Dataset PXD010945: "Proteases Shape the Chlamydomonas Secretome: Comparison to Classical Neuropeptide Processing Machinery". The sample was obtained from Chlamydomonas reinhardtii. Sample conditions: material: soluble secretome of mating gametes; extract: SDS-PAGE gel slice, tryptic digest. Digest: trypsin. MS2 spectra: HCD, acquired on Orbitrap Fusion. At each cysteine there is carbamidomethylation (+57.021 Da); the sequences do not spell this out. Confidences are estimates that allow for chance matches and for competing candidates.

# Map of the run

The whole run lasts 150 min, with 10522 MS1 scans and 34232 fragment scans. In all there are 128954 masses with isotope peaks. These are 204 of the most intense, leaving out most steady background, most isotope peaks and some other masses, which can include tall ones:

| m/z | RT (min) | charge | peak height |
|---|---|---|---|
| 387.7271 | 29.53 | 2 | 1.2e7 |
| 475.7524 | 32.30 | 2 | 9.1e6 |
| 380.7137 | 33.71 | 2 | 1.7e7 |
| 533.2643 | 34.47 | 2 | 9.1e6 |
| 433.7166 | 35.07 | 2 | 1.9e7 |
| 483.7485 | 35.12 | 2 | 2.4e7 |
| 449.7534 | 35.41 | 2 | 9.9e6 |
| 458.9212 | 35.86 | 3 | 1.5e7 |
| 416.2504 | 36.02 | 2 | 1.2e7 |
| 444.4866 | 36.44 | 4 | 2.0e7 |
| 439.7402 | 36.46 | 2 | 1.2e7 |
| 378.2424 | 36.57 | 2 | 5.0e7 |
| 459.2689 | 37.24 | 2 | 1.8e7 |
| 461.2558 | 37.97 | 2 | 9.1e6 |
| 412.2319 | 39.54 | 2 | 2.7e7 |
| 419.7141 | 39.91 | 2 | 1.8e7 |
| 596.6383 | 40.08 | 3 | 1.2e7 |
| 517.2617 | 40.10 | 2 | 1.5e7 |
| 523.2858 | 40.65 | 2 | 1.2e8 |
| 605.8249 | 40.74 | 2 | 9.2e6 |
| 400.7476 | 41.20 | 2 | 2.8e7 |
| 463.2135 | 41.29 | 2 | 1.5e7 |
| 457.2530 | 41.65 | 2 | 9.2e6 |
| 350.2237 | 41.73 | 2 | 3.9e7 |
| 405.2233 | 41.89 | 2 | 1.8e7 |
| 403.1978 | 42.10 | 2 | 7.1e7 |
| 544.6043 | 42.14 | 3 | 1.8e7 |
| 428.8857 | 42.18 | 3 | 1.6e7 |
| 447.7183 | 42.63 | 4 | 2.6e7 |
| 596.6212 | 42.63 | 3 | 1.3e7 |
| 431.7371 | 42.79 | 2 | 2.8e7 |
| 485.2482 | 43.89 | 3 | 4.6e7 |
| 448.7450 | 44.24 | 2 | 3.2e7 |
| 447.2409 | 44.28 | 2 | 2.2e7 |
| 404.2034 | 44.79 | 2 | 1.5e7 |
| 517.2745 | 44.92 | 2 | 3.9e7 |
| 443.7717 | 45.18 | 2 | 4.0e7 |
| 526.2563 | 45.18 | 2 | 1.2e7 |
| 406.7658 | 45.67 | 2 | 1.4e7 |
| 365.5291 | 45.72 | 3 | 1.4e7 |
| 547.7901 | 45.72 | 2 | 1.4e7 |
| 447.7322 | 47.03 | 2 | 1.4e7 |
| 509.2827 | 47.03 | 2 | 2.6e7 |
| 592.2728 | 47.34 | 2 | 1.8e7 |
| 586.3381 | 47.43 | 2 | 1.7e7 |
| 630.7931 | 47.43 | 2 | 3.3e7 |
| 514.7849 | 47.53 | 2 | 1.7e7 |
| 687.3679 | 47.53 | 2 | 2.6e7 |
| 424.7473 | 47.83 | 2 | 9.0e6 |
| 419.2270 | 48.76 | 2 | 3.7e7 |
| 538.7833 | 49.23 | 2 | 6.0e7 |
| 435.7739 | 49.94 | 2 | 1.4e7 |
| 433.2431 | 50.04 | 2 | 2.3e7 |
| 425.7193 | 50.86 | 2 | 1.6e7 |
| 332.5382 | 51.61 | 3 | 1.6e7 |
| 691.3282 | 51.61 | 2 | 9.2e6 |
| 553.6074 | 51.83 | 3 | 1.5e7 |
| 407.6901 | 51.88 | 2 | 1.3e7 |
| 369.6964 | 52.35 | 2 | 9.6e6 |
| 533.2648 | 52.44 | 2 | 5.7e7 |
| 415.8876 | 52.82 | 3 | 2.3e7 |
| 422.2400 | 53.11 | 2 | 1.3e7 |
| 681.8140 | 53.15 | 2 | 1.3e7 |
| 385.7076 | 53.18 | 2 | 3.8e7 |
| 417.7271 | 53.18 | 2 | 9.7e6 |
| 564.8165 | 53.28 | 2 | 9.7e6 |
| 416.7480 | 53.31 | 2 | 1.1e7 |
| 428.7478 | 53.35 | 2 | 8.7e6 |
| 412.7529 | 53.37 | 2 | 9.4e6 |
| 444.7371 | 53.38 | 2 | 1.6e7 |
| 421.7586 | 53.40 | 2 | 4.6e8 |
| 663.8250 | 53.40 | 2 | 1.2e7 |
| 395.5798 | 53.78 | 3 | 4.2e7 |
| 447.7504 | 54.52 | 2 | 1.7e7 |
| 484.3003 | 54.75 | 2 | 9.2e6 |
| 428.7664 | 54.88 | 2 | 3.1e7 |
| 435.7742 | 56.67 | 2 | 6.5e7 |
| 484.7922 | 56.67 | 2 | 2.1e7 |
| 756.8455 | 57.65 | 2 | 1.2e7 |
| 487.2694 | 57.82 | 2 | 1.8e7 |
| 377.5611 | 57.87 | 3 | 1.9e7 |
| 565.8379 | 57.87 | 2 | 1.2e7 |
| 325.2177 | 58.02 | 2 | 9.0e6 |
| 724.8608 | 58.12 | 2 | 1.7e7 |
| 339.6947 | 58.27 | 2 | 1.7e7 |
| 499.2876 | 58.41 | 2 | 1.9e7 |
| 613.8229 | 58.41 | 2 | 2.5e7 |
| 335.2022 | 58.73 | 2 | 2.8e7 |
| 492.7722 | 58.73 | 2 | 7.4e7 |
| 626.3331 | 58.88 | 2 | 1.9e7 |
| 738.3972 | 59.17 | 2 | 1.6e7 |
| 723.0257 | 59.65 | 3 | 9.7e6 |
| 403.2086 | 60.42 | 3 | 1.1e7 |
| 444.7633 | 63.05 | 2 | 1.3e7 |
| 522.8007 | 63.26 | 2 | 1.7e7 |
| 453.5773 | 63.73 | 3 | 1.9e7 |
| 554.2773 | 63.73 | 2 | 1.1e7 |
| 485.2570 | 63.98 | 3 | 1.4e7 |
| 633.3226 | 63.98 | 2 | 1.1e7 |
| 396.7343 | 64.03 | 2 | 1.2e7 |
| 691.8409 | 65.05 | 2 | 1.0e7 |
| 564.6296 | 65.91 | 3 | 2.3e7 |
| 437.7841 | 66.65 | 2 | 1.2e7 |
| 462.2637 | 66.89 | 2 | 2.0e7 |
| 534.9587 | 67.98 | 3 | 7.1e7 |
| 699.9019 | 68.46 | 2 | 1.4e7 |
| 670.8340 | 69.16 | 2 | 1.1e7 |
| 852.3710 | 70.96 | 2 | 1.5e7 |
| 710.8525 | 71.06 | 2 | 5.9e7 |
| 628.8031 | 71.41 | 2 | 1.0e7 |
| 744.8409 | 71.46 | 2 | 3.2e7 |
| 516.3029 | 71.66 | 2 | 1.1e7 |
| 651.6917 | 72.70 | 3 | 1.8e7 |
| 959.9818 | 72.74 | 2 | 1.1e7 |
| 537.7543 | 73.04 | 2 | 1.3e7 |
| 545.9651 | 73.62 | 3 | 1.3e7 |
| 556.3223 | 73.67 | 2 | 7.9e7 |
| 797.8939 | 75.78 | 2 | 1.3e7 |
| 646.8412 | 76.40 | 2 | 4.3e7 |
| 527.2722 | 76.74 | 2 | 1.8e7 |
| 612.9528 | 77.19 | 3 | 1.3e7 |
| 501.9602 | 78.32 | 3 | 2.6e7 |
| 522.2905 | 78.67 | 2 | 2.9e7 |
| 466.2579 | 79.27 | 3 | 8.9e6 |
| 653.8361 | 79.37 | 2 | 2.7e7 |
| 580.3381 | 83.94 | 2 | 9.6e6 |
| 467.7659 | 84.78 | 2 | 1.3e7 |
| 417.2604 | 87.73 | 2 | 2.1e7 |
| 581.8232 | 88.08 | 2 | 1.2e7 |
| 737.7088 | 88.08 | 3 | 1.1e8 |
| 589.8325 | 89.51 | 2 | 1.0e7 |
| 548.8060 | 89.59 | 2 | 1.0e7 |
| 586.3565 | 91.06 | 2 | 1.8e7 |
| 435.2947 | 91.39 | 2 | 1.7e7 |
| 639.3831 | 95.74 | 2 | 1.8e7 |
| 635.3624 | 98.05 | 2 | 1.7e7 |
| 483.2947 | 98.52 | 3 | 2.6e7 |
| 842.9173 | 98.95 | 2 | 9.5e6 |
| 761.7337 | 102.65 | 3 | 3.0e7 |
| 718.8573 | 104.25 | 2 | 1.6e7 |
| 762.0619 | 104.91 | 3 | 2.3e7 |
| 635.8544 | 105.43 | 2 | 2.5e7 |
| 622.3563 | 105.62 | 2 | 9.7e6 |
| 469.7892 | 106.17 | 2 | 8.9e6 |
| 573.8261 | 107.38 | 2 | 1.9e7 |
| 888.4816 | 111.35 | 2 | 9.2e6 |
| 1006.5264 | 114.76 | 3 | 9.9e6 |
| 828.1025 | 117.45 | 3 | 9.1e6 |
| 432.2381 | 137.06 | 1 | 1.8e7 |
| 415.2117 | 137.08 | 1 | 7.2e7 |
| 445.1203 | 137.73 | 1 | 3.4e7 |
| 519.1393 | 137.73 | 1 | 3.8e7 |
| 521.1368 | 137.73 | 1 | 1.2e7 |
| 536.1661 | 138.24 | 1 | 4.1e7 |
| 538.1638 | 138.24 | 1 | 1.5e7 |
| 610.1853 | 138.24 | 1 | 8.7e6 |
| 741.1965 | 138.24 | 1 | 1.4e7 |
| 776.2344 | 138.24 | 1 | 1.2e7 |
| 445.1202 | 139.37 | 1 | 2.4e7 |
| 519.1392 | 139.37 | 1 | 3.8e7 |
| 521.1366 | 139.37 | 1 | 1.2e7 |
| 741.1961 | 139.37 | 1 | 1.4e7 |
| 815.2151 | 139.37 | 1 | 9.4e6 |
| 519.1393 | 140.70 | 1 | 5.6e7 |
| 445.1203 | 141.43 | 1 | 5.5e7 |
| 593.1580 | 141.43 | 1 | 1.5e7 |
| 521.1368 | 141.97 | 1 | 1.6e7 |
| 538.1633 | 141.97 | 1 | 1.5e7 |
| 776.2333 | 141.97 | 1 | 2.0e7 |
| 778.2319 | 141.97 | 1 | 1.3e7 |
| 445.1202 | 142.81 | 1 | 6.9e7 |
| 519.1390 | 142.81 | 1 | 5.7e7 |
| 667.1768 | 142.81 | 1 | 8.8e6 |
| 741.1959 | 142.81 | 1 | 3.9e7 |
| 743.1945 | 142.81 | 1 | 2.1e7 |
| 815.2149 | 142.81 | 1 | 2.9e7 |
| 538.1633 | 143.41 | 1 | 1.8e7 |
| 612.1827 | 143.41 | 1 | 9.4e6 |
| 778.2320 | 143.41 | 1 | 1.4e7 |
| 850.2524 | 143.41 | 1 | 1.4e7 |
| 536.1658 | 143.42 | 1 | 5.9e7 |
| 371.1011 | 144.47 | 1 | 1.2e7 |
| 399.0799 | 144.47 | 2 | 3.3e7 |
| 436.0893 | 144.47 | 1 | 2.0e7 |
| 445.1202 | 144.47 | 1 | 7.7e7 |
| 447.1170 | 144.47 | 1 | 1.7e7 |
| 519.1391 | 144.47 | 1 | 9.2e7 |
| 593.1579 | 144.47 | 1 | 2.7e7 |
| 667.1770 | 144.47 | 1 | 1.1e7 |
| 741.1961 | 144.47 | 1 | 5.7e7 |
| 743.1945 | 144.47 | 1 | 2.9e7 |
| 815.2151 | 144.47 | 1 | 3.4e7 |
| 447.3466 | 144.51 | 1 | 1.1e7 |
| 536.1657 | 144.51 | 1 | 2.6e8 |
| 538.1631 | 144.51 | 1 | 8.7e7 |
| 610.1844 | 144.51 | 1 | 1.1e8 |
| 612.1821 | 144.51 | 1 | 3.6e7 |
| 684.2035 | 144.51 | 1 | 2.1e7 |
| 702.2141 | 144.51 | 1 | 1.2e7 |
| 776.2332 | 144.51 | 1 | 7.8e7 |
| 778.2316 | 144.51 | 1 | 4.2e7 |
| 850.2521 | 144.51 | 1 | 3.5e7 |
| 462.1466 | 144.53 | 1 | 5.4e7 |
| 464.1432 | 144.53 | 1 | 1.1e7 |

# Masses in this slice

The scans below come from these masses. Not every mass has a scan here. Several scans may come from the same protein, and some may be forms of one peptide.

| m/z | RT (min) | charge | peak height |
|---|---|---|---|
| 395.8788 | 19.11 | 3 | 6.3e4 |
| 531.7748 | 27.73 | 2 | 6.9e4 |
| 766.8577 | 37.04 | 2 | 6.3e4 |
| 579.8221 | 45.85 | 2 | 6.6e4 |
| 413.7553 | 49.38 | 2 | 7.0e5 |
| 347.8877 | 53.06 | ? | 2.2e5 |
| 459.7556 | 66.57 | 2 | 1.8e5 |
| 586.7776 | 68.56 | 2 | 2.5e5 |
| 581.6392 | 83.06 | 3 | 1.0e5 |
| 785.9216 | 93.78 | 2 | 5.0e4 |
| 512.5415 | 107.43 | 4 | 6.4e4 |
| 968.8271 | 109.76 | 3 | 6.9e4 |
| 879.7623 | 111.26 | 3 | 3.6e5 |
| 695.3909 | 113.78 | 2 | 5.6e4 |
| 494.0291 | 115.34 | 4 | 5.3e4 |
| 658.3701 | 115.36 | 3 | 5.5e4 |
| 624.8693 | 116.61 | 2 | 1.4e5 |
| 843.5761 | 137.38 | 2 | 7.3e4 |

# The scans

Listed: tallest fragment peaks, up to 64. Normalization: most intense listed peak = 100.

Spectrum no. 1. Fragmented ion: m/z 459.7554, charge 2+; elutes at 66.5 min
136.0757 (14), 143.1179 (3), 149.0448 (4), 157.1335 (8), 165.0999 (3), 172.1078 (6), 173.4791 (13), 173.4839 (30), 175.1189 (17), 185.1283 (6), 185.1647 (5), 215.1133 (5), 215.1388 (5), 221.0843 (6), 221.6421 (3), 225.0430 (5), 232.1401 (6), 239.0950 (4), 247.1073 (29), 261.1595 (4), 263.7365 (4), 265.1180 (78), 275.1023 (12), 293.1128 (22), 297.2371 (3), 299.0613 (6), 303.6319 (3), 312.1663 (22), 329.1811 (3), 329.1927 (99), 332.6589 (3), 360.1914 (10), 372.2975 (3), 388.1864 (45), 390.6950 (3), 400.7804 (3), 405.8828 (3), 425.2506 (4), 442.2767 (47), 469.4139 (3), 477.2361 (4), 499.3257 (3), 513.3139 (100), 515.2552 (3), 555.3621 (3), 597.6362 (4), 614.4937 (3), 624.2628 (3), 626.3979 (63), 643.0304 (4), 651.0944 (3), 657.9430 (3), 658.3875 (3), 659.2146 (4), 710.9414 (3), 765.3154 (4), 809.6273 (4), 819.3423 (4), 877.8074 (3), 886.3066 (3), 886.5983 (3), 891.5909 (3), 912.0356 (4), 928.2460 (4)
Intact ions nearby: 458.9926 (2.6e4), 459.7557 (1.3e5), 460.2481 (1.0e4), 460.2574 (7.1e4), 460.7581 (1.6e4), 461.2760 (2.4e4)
Fragment assignments:
175.1189  y1 +R
232.1401  y2 +G
329.1927  y3 +P
442.2767  y4 +L
221.6421  y4++
513.3139  y5 +A
626.3979  y6 +L
293.1128  b2 +EY
477.2361  b4 +LA
215.1133  y2-NH3
312.1663  y3-NH3
425.2506  y4-NH3
275.1023  b2-H2O
388.1864  b3-H2O
265.1180  a2
157.1335  internal LA-CO
185.1283  internal LA
136.0757  immonium Y
Possible peptides:
  EYLALPGR	likely
  YELALPGR	unlikely
More than one sequence is compatible with the scan.

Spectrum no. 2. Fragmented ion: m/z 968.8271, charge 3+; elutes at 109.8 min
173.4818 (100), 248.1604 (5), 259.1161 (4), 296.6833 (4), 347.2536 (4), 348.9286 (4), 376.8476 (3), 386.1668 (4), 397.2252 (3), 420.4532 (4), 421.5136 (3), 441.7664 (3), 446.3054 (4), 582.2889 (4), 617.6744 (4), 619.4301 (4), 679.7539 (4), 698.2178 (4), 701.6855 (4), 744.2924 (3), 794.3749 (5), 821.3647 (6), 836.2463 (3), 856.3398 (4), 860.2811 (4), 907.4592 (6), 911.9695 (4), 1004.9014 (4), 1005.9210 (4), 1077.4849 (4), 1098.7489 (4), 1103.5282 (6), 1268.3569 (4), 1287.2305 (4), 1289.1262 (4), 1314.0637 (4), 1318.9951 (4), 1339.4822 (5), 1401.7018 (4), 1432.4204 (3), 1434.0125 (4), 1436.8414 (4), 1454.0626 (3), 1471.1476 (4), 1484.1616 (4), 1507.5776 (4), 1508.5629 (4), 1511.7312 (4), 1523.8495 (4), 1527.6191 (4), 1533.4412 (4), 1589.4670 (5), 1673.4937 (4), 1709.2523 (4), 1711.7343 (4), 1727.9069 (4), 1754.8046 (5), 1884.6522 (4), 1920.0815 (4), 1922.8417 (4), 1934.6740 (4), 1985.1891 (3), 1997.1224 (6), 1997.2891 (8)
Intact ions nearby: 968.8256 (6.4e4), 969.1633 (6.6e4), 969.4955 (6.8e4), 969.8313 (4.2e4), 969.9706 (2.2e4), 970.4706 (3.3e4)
Fragment assignments:
248.1604  y2 +TK
821.3647  y9
1077.4849  y11 +QQ
794.3749  b7
907.4592  b8 +L
Possible peptides:
  IVAEM(+15.99)YALPVQAGEILIQQGDSGDAATK	possible

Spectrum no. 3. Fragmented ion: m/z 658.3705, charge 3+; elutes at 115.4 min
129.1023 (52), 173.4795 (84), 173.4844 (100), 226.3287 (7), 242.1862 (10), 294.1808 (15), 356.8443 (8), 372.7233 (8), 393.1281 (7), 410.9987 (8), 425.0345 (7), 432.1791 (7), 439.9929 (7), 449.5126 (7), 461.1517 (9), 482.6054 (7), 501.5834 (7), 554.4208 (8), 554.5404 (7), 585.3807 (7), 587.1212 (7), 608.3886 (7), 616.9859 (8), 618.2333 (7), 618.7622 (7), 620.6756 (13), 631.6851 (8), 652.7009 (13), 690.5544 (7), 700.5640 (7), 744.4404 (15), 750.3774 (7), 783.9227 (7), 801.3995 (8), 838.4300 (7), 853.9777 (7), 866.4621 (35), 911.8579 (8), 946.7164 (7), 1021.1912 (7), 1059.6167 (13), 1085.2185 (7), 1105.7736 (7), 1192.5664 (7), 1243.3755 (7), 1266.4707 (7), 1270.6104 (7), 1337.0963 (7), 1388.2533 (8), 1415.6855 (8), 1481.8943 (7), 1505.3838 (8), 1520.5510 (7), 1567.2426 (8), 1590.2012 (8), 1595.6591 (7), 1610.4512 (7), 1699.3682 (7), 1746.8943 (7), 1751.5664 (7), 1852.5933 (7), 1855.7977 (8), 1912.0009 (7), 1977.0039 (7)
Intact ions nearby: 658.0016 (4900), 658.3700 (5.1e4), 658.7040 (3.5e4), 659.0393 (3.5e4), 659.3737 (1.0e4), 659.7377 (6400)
Fragment assignments:
294.1808  y2 +FK
744.4404  y6
372.7233  y6++
1059.6167  y9 +TTL
866.4621  y15++
620.6756  y16+++ +K
242.1862  b2 +LK
801.3995  b7
783.9227  b14++
129.1023  y1-H2O
652.7009  p-NH3+++
Possible peptides:
  LKTDDEVLTTLHSLLFK	probable

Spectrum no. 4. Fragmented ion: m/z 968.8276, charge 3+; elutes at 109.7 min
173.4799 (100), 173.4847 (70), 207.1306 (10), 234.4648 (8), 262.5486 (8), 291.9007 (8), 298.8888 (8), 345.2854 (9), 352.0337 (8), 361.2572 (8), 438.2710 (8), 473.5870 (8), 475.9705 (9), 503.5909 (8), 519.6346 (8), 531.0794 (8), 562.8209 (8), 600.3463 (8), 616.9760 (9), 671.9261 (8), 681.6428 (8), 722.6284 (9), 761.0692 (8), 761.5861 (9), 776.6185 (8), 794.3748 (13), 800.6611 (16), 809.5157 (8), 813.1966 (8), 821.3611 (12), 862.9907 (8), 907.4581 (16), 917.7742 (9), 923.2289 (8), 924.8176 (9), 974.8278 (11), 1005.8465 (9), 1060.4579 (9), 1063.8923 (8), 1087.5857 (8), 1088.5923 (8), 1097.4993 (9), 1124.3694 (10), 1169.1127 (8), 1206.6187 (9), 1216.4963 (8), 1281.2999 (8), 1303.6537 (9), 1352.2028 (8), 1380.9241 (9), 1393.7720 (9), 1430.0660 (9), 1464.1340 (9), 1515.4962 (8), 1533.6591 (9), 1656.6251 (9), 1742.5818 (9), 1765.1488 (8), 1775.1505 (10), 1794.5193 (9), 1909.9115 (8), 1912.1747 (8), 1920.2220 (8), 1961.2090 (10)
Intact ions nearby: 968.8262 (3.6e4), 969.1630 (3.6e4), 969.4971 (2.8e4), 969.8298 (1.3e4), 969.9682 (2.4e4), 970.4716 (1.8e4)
Fragment assignments:
821.3611  y9
1303.6537  y13
794.3748  b7
907.4581  b8 +L
1060.4579  y11-NH3
Possible peptides:
  IVAEM(+15.99)YALPVQAGEILIQQGDSGDAATK	possible

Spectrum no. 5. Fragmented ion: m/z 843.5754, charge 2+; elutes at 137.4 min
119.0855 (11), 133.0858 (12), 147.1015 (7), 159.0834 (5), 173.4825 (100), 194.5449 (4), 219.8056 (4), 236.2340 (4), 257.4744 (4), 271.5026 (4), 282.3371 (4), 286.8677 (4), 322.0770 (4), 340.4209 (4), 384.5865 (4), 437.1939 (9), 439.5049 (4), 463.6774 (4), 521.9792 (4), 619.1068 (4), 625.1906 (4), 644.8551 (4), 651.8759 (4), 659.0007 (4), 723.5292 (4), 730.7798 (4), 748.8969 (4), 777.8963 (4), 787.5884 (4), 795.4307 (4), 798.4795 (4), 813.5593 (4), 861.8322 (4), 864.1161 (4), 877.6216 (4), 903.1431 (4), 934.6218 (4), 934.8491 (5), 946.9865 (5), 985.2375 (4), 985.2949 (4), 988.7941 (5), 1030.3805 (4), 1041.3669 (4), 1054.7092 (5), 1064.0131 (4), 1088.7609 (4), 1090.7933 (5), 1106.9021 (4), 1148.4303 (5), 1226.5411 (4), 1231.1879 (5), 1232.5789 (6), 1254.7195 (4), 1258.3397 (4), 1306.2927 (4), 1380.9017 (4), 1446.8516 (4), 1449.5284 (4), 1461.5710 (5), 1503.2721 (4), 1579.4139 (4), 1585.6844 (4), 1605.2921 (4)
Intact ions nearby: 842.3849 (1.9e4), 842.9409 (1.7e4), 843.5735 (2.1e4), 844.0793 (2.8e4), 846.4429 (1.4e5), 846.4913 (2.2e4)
Fragment assignments: none made
Possible peptides: unassigned

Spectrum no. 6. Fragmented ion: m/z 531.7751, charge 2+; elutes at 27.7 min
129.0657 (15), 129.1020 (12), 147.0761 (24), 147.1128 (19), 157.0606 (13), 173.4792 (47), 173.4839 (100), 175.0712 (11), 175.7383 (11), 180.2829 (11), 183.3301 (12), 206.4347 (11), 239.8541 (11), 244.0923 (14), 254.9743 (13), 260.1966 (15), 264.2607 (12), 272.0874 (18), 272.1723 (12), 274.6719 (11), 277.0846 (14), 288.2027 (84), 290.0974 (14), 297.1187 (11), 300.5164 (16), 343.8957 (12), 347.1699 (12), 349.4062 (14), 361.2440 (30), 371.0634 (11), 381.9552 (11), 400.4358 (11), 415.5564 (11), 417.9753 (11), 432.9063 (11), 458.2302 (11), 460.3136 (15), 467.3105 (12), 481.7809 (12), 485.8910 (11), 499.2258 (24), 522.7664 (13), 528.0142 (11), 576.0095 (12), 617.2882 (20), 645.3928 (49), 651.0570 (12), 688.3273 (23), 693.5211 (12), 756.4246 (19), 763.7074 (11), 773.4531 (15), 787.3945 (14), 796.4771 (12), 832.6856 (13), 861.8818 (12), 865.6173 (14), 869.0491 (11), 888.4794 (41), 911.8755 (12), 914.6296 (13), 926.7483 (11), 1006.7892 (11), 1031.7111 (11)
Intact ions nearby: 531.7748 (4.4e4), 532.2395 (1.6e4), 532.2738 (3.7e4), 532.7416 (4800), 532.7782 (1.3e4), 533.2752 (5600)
Fragment assignments:
147.1128  y1 +K
260.1966  y2 +L
361.2440  y3 +T
460.3136  y4 +V
645.3928  y6 +GQ
773.4531  y7 +Q
888.4794  y8 +D
175.0712  b2 +SS
290.0974  b3 +D
129.1020  y1-H2O
756.4246  y7-NH3
157.0606  b2-H2O
272.0874  b3-H2O
147.0761  a2
522.7664  p-H2O++
Possible peptides:
  SSDQGQVTLK	confident

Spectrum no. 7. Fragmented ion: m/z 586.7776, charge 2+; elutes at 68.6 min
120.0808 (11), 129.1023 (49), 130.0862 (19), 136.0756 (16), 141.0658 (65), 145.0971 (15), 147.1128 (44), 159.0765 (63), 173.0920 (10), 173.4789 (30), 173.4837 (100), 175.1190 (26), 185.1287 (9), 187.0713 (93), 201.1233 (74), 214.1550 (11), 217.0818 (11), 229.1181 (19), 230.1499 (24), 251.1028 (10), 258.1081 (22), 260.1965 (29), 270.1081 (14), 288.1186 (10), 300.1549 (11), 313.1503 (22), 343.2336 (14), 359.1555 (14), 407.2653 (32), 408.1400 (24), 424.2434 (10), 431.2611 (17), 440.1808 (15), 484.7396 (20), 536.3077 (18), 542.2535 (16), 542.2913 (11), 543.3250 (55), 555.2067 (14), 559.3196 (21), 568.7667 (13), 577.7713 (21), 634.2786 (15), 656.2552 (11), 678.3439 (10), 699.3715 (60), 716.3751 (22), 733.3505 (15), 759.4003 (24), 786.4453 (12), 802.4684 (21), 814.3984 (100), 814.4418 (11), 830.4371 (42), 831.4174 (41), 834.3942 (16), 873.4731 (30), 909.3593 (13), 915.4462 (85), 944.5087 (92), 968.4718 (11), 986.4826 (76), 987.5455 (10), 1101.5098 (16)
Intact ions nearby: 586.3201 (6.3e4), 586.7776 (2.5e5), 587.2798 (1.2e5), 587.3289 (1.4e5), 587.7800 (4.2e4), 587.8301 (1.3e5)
Fragment assignments:
147.1128  y1 +K
260.1965  y2 +I
407.2653  y3 +F
536.3077  y4 +E
699.3715  y5 +Y
814.3984  y6 +D
915.4462  y7 +T
986.4826  y8 +A
1101.5098  y9 +D
187.0713  b2 +AD
258.1081  b3 +A
359.1555  b4 +T
129.1023  y1-H2O
130.0862  y1-NH3
968.4718  y8-H2O
484.7396  y8-H2O++
542.2535  y9-H2O++
159.0765  a2
577.7713  p-H2O++
145.0971  internal AT-CO
173.0920  internal AT
217.0818  internal TD
270.1081  internal DAT-H2O
288.1186  internal DAT
408.1400  internal DYE
440.1808  internal YEF
555.2067  internal DYEF
120.0808  immonium F
136.0756  immonium Y
Possible peptides:
  ADATDYEFIK	confident
Probable co-eluting peptide: DLASNIQGNLK, charge 2, m/z 586.82; its peaks: b2 229.1181, b3 300.1549, y4 431.2611, y5 559.3196, y7 786.4453, y8 873.4731

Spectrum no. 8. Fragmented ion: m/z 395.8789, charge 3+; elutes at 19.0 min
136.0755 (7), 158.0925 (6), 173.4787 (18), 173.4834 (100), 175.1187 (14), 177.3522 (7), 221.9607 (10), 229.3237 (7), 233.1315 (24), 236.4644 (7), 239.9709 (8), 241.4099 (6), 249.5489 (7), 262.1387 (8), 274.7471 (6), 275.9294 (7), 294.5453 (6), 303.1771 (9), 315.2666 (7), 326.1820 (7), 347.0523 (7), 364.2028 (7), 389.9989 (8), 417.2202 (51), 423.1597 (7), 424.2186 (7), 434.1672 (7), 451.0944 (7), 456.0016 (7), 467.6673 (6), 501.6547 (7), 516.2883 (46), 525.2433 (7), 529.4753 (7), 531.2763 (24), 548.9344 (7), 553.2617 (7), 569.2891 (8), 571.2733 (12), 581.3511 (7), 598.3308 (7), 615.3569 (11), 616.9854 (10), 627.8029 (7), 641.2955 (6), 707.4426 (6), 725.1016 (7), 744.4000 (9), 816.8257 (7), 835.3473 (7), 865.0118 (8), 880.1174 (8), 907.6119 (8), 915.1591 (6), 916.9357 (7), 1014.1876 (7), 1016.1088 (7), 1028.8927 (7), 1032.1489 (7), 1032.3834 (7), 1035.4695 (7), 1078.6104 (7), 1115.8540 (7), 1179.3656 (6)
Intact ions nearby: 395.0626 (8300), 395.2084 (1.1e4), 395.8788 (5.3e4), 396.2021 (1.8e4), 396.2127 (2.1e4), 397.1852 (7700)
Fragment assignments:
175.1187  y1 +R
303.1771  y2 +Q
417.2202  y3 +N
516.2883  y4 +V
615.3569  y5 +V
744.4000  y6 +E
571.2733  b5
158.0925  y1-NH3
598.3308  y5-NH3
424.2186  b4-H2O
553.2617  b5-H2O
Possible peptides:
  EKSPEVVNQR	confident

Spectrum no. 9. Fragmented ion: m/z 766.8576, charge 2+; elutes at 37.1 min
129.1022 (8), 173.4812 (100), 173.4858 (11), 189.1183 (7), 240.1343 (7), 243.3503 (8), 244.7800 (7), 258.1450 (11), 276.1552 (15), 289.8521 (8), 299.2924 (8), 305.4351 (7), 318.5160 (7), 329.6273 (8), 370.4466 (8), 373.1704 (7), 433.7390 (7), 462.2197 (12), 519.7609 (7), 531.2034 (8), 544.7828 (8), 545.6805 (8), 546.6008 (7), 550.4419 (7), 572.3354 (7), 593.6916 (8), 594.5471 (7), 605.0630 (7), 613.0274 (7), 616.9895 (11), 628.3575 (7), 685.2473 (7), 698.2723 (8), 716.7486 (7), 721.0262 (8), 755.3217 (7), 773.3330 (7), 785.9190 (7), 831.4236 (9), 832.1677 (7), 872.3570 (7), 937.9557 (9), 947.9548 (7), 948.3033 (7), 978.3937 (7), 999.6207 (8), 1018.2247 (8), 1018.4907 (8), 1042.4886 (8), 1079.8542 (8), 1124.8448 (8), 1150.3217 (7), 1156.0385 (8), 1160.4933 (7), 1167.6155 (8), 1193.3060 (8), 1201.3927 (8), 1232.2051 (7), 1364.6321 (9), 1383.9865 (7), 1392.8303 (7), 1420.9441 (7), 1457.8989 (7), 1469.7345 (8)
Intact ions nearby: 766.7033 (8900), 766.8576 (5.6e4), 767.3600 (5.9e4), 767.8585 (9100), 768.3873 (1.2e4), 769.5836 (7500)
Fragment assignments:
276.1552  y2 +EK
462.2197  y4 +AD
831.4236  y8
544.7828  y10++ +EK
773.3330  b7
129.1022  y1-H2O
258.1450  y2-H2O
373.1704  y3-H2O
755.3217  b7-H2O
Possible peptides:
  (+42.01)-SAEDEKAQAVADEK	probable

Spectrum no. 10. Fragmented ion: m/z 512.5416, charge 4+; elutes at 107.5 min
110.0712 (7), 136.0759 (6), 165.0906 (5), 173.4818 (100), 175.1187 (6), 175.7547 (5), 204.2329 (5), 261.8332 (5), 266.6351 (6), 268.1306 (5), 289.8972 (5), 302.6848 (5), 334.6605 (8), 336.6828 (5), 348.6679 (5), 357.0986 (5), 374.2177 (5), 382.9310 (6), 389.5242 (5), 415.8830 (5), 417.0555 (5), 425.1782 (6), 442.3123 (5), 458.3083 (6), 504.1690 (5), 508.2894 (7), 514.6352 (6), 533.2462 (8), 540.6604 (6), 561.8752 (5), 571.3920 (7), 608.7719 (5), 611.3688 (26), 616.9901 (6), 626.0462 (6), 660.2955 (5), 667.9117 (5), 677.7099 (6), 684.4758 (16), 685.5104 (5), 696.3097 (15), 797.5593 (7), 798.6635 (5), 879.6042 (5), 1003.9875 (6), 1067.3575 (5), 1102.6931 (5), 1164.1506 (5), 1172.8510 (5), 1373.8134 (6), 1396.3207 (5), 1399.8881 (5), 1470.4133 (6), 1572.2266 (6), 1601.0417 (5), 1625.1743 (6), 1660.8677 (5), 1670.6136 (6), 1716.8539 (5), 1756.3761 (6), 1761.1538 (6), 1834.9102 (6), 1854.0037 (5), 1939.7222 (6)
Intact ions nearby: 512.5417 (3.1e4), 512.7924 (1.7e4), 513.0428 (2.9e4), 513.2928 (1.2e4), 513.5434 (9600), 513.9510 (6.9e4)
Fragment assignments:
175.1187  y1 +R
458.3083  y4 +GLL
571.3920  y5 +L
684.4758  y6 +L
797.5593  y7 +I
611.3688  y11++
667.9117  y12++ +I
533.2462  b5-NH3
266.6351  b5-H2O++
696.3097  b6-NH3
508.2894  p-NH3++++
425.1782  internal GTEH
110.0712  immonium H
136.0759  immonium Y
Possible peptides:
  QLGHNYIGTEHILLGLLR	probable

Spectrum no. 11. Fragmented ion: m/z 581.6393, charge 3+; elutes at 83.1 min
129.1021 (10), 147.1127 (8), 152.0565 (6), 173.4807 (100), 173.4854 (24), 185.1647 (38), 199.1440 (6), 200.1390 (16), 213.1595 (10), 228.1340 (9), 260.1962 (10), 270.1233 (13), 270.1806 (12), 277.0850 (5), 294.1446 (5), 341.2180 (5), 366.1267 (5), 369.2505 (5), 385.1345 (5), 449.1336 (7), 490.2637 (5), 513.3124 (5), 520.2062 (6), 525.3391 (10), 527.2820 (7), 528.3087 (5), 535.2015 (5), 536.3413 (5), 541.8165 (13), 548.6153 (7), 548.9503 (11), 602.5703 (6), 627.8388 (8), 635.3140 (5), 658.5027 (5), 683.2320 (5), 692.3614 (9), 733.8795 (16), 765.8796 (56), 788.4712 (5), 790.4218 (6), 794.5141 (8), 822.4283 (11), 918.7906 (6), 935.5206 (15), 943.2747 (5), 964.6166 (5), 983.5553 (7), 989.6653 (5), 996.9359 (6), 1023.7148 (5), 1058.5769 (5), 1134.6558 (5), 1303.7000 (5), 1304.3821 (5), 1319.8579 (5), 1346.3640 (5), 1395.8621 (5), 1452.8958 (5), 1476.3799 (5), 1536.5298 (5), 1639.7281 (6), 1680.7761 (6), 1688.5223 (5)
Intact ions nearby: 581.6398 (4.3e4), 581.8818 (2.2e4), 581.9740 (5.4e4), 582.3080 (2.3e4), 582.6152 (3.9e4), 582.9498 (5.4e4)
Fragment assignments:
147.1127  y1 +K
260.1962  y2 +I
536.3413  y4 +YI
983.5553  y8
541.8165  y9++ +V
627.8388  y11++ +GD
692.3614  y12++ +E
765.8796  y13++ +M(+15.99)
822.4283  y14++ +I
548.6153  y14+++
213.1595  b2 +VI
129.1021  y1-H2O
733.8795  y13-CH4SO++
790.4218  y14-CH4SO++
185.1647  a2
449.1336  internal M(+15.99)EGD
548.9503  y14+++ M+1
Possible peptides:
  VIM(+15.99)EGDVGDKFYIIK	confident

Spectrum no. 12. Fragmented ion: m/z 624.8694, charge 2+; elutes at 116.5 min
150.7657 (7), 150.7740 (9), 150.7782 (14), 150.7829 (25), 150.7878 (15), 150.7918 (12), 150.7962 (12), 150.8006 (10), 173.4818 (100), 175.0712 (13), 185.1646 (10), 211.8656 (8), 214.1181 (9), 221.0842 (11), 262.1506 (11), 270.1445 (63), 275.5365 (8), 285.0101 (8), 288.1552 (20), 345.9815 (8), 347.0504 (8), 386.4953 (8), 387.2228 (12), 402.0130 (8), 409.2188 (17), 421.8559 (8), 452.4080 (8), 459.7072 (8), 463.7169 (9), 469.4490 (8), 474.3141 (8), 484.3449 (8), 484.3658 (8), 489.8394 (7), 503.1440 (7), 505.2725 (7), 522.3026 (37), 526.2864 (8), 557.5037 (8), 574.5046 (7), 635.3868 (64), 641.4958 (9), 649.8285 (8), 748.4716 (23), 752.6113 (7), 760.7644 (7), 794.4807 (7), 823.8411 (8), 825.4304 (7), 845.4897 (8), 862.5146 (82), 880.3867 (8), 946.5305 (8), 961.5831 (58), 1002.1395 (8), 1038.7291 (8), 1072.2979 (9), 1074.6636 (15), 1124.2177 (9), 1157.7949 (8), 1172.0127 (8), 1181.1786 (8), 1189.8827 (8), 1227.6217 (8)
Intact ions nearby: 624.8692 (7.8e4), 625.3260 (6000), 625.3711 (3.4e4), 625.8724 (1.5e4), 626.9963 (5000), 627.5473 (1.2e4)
Fragment assignments:
262.1506  y2 +SR
409.2188  y3 +F
522.3026  y4 +L
635.3868  y5 +L
748.4716  y6 +L
862.5146  y7 +N
961.5831  y8 +V
1074.6636  y9 +L
175.0712  b2 +SS
288.1552  b3 +L
387.2228  b4 +V
505.2725  y4-NH3
845.4897  y7-NH3
270.1445  b3-H2O
214.1181  internal VN
Possible peptides:
  SSLVNLLLFSR	confident

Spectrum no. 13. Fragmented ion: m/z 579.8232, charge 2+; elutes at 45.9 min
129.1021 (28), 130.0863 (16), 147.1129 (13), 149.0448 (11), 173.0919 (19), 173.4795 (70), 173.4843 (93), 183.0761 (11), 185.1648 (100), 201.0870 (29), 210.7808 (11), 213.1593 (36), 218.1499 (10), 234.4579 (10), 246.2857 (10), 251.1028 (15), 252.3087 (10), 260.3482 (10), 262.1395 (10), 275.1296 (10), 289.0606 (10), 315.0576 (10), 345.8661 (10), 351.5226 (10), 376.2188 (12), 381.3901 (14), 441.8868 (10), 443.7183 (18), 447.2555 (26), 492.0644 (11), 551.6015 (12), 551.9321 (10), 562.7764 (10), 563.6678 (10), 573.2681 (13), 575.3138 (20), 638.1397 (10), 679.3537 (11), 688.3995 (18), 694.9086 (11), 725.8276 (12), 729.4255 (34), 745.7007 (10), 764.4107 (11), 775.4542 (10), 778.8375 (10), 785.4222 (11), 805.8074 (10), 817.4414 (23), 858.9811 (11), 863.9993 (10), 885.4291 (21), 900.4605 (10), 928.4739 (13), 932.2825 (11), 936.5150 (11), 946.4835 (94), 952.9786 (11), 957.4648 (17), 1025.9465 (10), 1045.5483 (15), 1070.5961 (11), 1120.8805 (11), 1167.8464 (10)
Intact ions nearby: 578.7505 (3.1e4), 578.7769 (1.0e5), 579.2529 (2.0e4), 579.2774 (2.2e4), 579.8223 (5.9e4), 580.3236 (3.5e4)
Fragment assignments:
147.1129  y1 +K
218.1499  y2 +A
376.2188  y4 +SA
447.2555  y5 +A
575.3138  y6 +Q
688.3995  y7 +L
817.4414  y8 +E
946.4835  y9 +E
1045.5483  y10 +V
213.1593  b2 +IV
129.1021  y1-H2O
130.0863  y1-NH3
928.4739  y9-H2O
185.1648  a2
Possible peptides:
  IVEELQASAAK	confident

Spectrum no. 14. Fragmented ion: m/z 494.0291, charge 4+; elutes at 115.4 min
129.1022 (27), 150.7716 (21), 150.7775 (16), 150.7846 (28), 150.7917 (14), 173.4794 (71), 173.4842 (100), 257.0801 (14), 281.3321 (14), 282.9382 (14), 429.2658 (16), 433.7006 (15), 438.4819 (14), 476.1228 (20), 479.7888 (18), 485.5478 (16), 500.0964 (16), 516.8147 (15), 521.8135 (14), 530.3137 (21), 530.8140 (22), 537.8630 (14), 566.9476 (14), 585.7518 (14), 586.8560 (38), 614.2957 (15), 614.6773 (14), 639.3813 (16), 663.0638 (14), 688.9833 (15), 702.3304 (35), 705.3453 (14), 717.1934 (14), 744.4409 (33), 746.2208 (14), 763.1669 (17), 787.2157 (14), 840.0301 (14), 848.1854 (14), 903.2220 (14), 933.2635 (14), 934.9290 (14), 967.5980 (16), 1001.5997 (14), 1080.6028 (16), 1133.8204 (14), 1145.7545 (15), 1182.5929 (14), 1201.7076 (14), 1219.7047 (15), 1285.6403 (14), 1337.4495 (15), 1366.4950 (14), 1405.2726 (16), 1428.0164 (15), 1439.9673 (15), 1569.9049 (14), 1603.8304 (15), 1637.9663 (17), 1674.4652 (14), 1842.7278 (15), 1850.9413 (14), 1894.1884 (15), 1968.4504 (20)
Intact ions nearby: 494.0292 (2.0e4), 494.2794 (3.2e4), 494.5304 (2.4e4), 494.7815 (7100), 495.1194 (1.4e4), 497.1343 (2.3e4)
Fragment assignments:
744.4409  y6
429.2658  y7++ +L
479.7888  y8++ +T
530.3137  y9++ +T
586.8560  y10++ +L
702.3304  b6
129.1022  y1-H2O
530.8140  y9++ M+1
Possible peptides:
  LKTDDEVLTTLHSLLFK	probable

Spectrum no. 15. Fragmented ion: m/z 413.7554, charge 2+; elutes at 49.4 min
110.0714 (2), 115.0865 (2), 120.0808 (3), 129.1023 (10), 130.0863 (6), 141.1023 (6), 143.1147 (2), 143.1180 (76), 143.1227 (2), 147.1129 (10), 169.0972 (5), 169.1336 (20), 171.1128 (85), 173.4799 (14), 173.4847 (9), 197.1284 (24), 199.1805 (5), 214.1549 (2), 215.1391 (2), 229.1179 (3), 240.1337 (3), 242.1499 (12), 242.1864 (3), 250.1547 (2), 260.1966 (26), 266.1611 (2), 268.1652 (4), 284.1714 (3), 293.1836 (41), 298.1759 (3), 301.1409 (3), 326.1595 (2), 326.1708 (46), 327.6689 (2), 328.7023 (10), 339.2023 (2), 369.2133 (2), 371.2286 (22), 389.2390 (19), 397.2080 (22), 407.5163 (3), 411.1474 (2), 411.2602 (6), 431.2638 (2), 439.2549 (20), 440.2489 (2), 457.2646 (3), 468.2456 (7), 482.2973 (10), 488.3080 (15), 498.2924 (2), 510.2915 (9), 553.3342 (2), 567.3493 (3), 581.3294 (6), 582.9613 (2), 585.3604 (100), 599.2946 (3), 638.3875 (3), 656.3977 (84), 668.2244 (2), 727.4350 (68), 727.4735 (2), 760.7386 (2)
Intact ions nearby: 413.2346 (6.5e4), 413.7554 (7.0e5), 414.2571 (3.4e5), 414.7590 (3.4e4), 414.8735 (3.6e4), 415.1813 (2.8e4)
Fragment assignments:
147.1129  y1 +K
260.1966  y2 +L
229.1179  b2 +ID
326.1708  b3 +P
129.1023  y1-H2O
130.0863  y1-NH3
242.1864  y2-H2O
298.1759  a3
Possible peptides:
  IDPQLLK	unlikely

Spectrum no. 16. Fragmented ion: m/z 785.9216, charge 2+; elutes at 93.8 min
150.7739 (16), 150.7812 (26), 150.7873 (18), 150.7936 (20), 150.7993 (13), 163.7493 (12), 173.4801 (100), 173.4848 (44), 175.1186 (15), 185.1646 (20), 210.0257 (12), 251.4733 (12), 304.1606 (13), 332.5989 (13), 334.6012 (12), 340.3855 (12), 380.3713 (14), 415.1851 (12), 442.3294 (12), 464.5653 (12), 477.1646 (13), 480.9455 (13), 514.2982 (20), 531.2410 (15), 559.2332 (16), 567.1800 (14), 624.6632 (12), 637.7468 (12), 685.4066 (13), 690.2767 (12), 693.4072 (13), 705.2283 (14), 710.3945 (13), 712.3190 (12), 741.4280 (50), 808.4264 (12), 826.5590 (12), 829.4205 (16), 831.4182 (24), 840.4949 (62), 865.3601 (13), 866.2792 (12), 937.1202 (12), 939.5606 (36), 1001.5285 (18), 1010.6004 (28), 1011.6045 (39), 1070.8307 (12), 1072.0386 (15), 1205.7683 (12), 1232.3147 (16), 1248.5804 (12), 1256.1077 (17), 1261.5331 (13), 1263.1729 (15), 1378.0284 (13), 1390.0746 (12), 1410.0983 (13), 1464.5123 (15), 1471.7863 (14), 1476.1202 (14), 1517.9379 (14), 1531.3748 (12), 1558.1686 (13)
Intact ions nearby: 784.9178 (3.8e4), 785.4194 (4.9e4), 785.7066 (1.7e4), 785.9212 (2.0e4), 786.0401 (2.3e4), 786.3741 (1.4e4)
Fragment assignments: none made
Possible peptides: not identified
Part of the spectrum fits: TDDNLAVVGGLPLER, charge 2, m/z 784.92; its peaks: y1 175.1186, y2 304.1606, y4 514.2982, b5 559.2332, y7 741.4280, y8 840.4949, y9 939.5606, y10 1010.6004

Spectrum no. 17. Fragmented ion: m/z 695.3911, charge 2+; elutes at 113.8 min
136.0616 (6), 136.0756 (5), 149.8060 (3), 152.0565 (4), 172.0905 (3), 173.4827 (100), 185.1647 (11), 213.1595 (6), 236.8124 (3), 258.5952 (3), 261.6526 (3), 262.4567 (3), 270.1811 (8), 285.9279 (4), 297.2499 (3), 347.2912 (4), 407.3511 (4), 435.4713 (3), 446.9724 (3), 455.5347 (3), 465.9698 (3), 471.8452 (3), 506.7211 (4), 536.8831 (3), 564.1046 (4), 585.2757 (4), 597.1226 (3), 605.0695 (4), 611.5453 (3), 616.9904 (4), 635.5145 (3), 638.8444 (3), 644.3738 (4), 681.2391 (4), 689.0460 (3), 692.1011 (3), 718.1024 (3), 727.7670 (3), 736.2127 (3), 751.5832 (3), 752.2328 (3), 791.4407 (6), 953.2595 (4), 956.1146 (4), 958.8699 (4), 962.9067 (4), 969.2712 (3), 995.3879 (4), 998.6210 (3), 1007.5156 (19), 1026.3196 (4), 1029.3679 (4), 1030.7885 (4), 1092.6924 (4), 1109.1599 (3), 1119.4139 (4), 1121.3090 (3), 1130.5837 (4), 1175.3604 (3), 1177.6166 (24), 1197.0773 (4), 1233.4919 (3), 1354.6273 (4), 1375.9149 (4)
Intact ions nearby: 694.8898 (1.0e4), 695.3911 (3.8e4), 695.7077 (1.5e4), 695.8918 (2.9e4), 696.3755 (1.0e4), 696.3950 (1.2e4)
Fragment assignments:
644.3738  y5
791.4407  y6 +F
1007.5156  y8 +SE
1177.6166  y10 +GL
213.1595  b2 +VL
270.1811  b3 +G
185.1647  a2
Possible peptides:
  VLGLSEFNELLR	probable

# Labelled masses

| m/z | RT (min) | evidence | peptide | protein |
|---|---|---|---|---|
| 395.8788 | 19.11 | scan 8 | EKSPEVVNQR | cGMP-dependent protein kinase (A8JDQ7) |
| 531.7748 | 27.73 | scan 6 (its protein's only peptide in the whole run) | SSDQGQVTLK | chlapsin (rests on one peptide) |
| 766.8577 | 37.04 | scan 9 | (+42.01)-SAEDEKAQAVADEK | DEK-C domain-containing protein (A8JH97) |
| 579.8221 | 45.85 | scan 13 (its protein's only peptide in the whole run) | IVEELQASAAK | Uncharacterized protein (A8ID30) (rests on one peptide) |
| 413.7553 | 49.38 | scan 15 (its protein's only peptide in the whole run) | IDPQLLK (only a guess) | Protein SirB1 N-terminal domain-containing protein (A0A2K3D8W6), if the peptide is right (rests on one peptide) |
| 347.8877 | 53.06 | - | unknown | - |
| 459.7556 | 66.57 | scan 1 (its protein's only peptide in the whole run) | EYLALPGR (uncertain) | SPARK domain-containing protein (A0A2K3CXS2), if the peptide is right (rests on one peptide) |
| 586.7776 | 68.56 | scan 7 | ADATDYEFIK | cGMP-dependent protein kinase (A8JDQ7) |
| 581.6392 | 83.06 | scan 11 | VIM(+15.99)EGDVGDKFYIIK | cGMP-dependent protein kinase (A8JDQ7) |
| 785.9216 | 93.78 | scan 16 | unknown | - |
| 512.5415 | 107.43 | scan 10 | QLGHNYIGTEHILLGLLR | Clp R domain-containing protein (A0A2K3CMT5) |
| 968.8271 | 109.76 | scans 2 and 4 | IVAEM(+15.99)YALPVQAGEILIQQGDSGDAATK (uncertain) | cGMP-dependent protein kinase (A8JDQ7), if the peptide is right |
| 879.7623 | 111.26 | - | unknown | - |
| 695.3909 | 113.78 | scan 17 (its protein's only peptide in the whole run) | VLGLSEFNELLR | Haloacid dehalogenase-like hydrolase (A0A2K3D079) (rests on one peptide) |
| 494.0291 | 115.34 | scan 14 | LKTDDEVLTTLHSLLFK | DEK-C domain-containing protein (A8JH97) |
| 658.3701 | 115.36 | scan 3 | LKTDDEVLTTLHSLLFK | DEK-C domain-containing protein (A8JH97) |
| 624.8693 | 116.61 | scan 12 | SSLVNLLLFSR | cGMP-dependent protein kinase (A8JDQ7) |
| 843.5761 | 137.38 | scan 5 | unknown | - |

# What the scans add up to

- Scans 3, 9 and 14: 2 peptides of DEK-C domain-containing protein (CHLRE_12g513150v5, A8JH97). These scans cover residues 2-15 and 91-107 of its 484 residues.
- Scans 7, 8, 11 and 12: 4 peptides of cGMP-dependent protein kinase (CHLRE_12g493250v5, A8JDQ7). These scans cover residues 54-74, 223-237 and 304-313 of its 720 residues. Scans 2 and 4 may belong here too.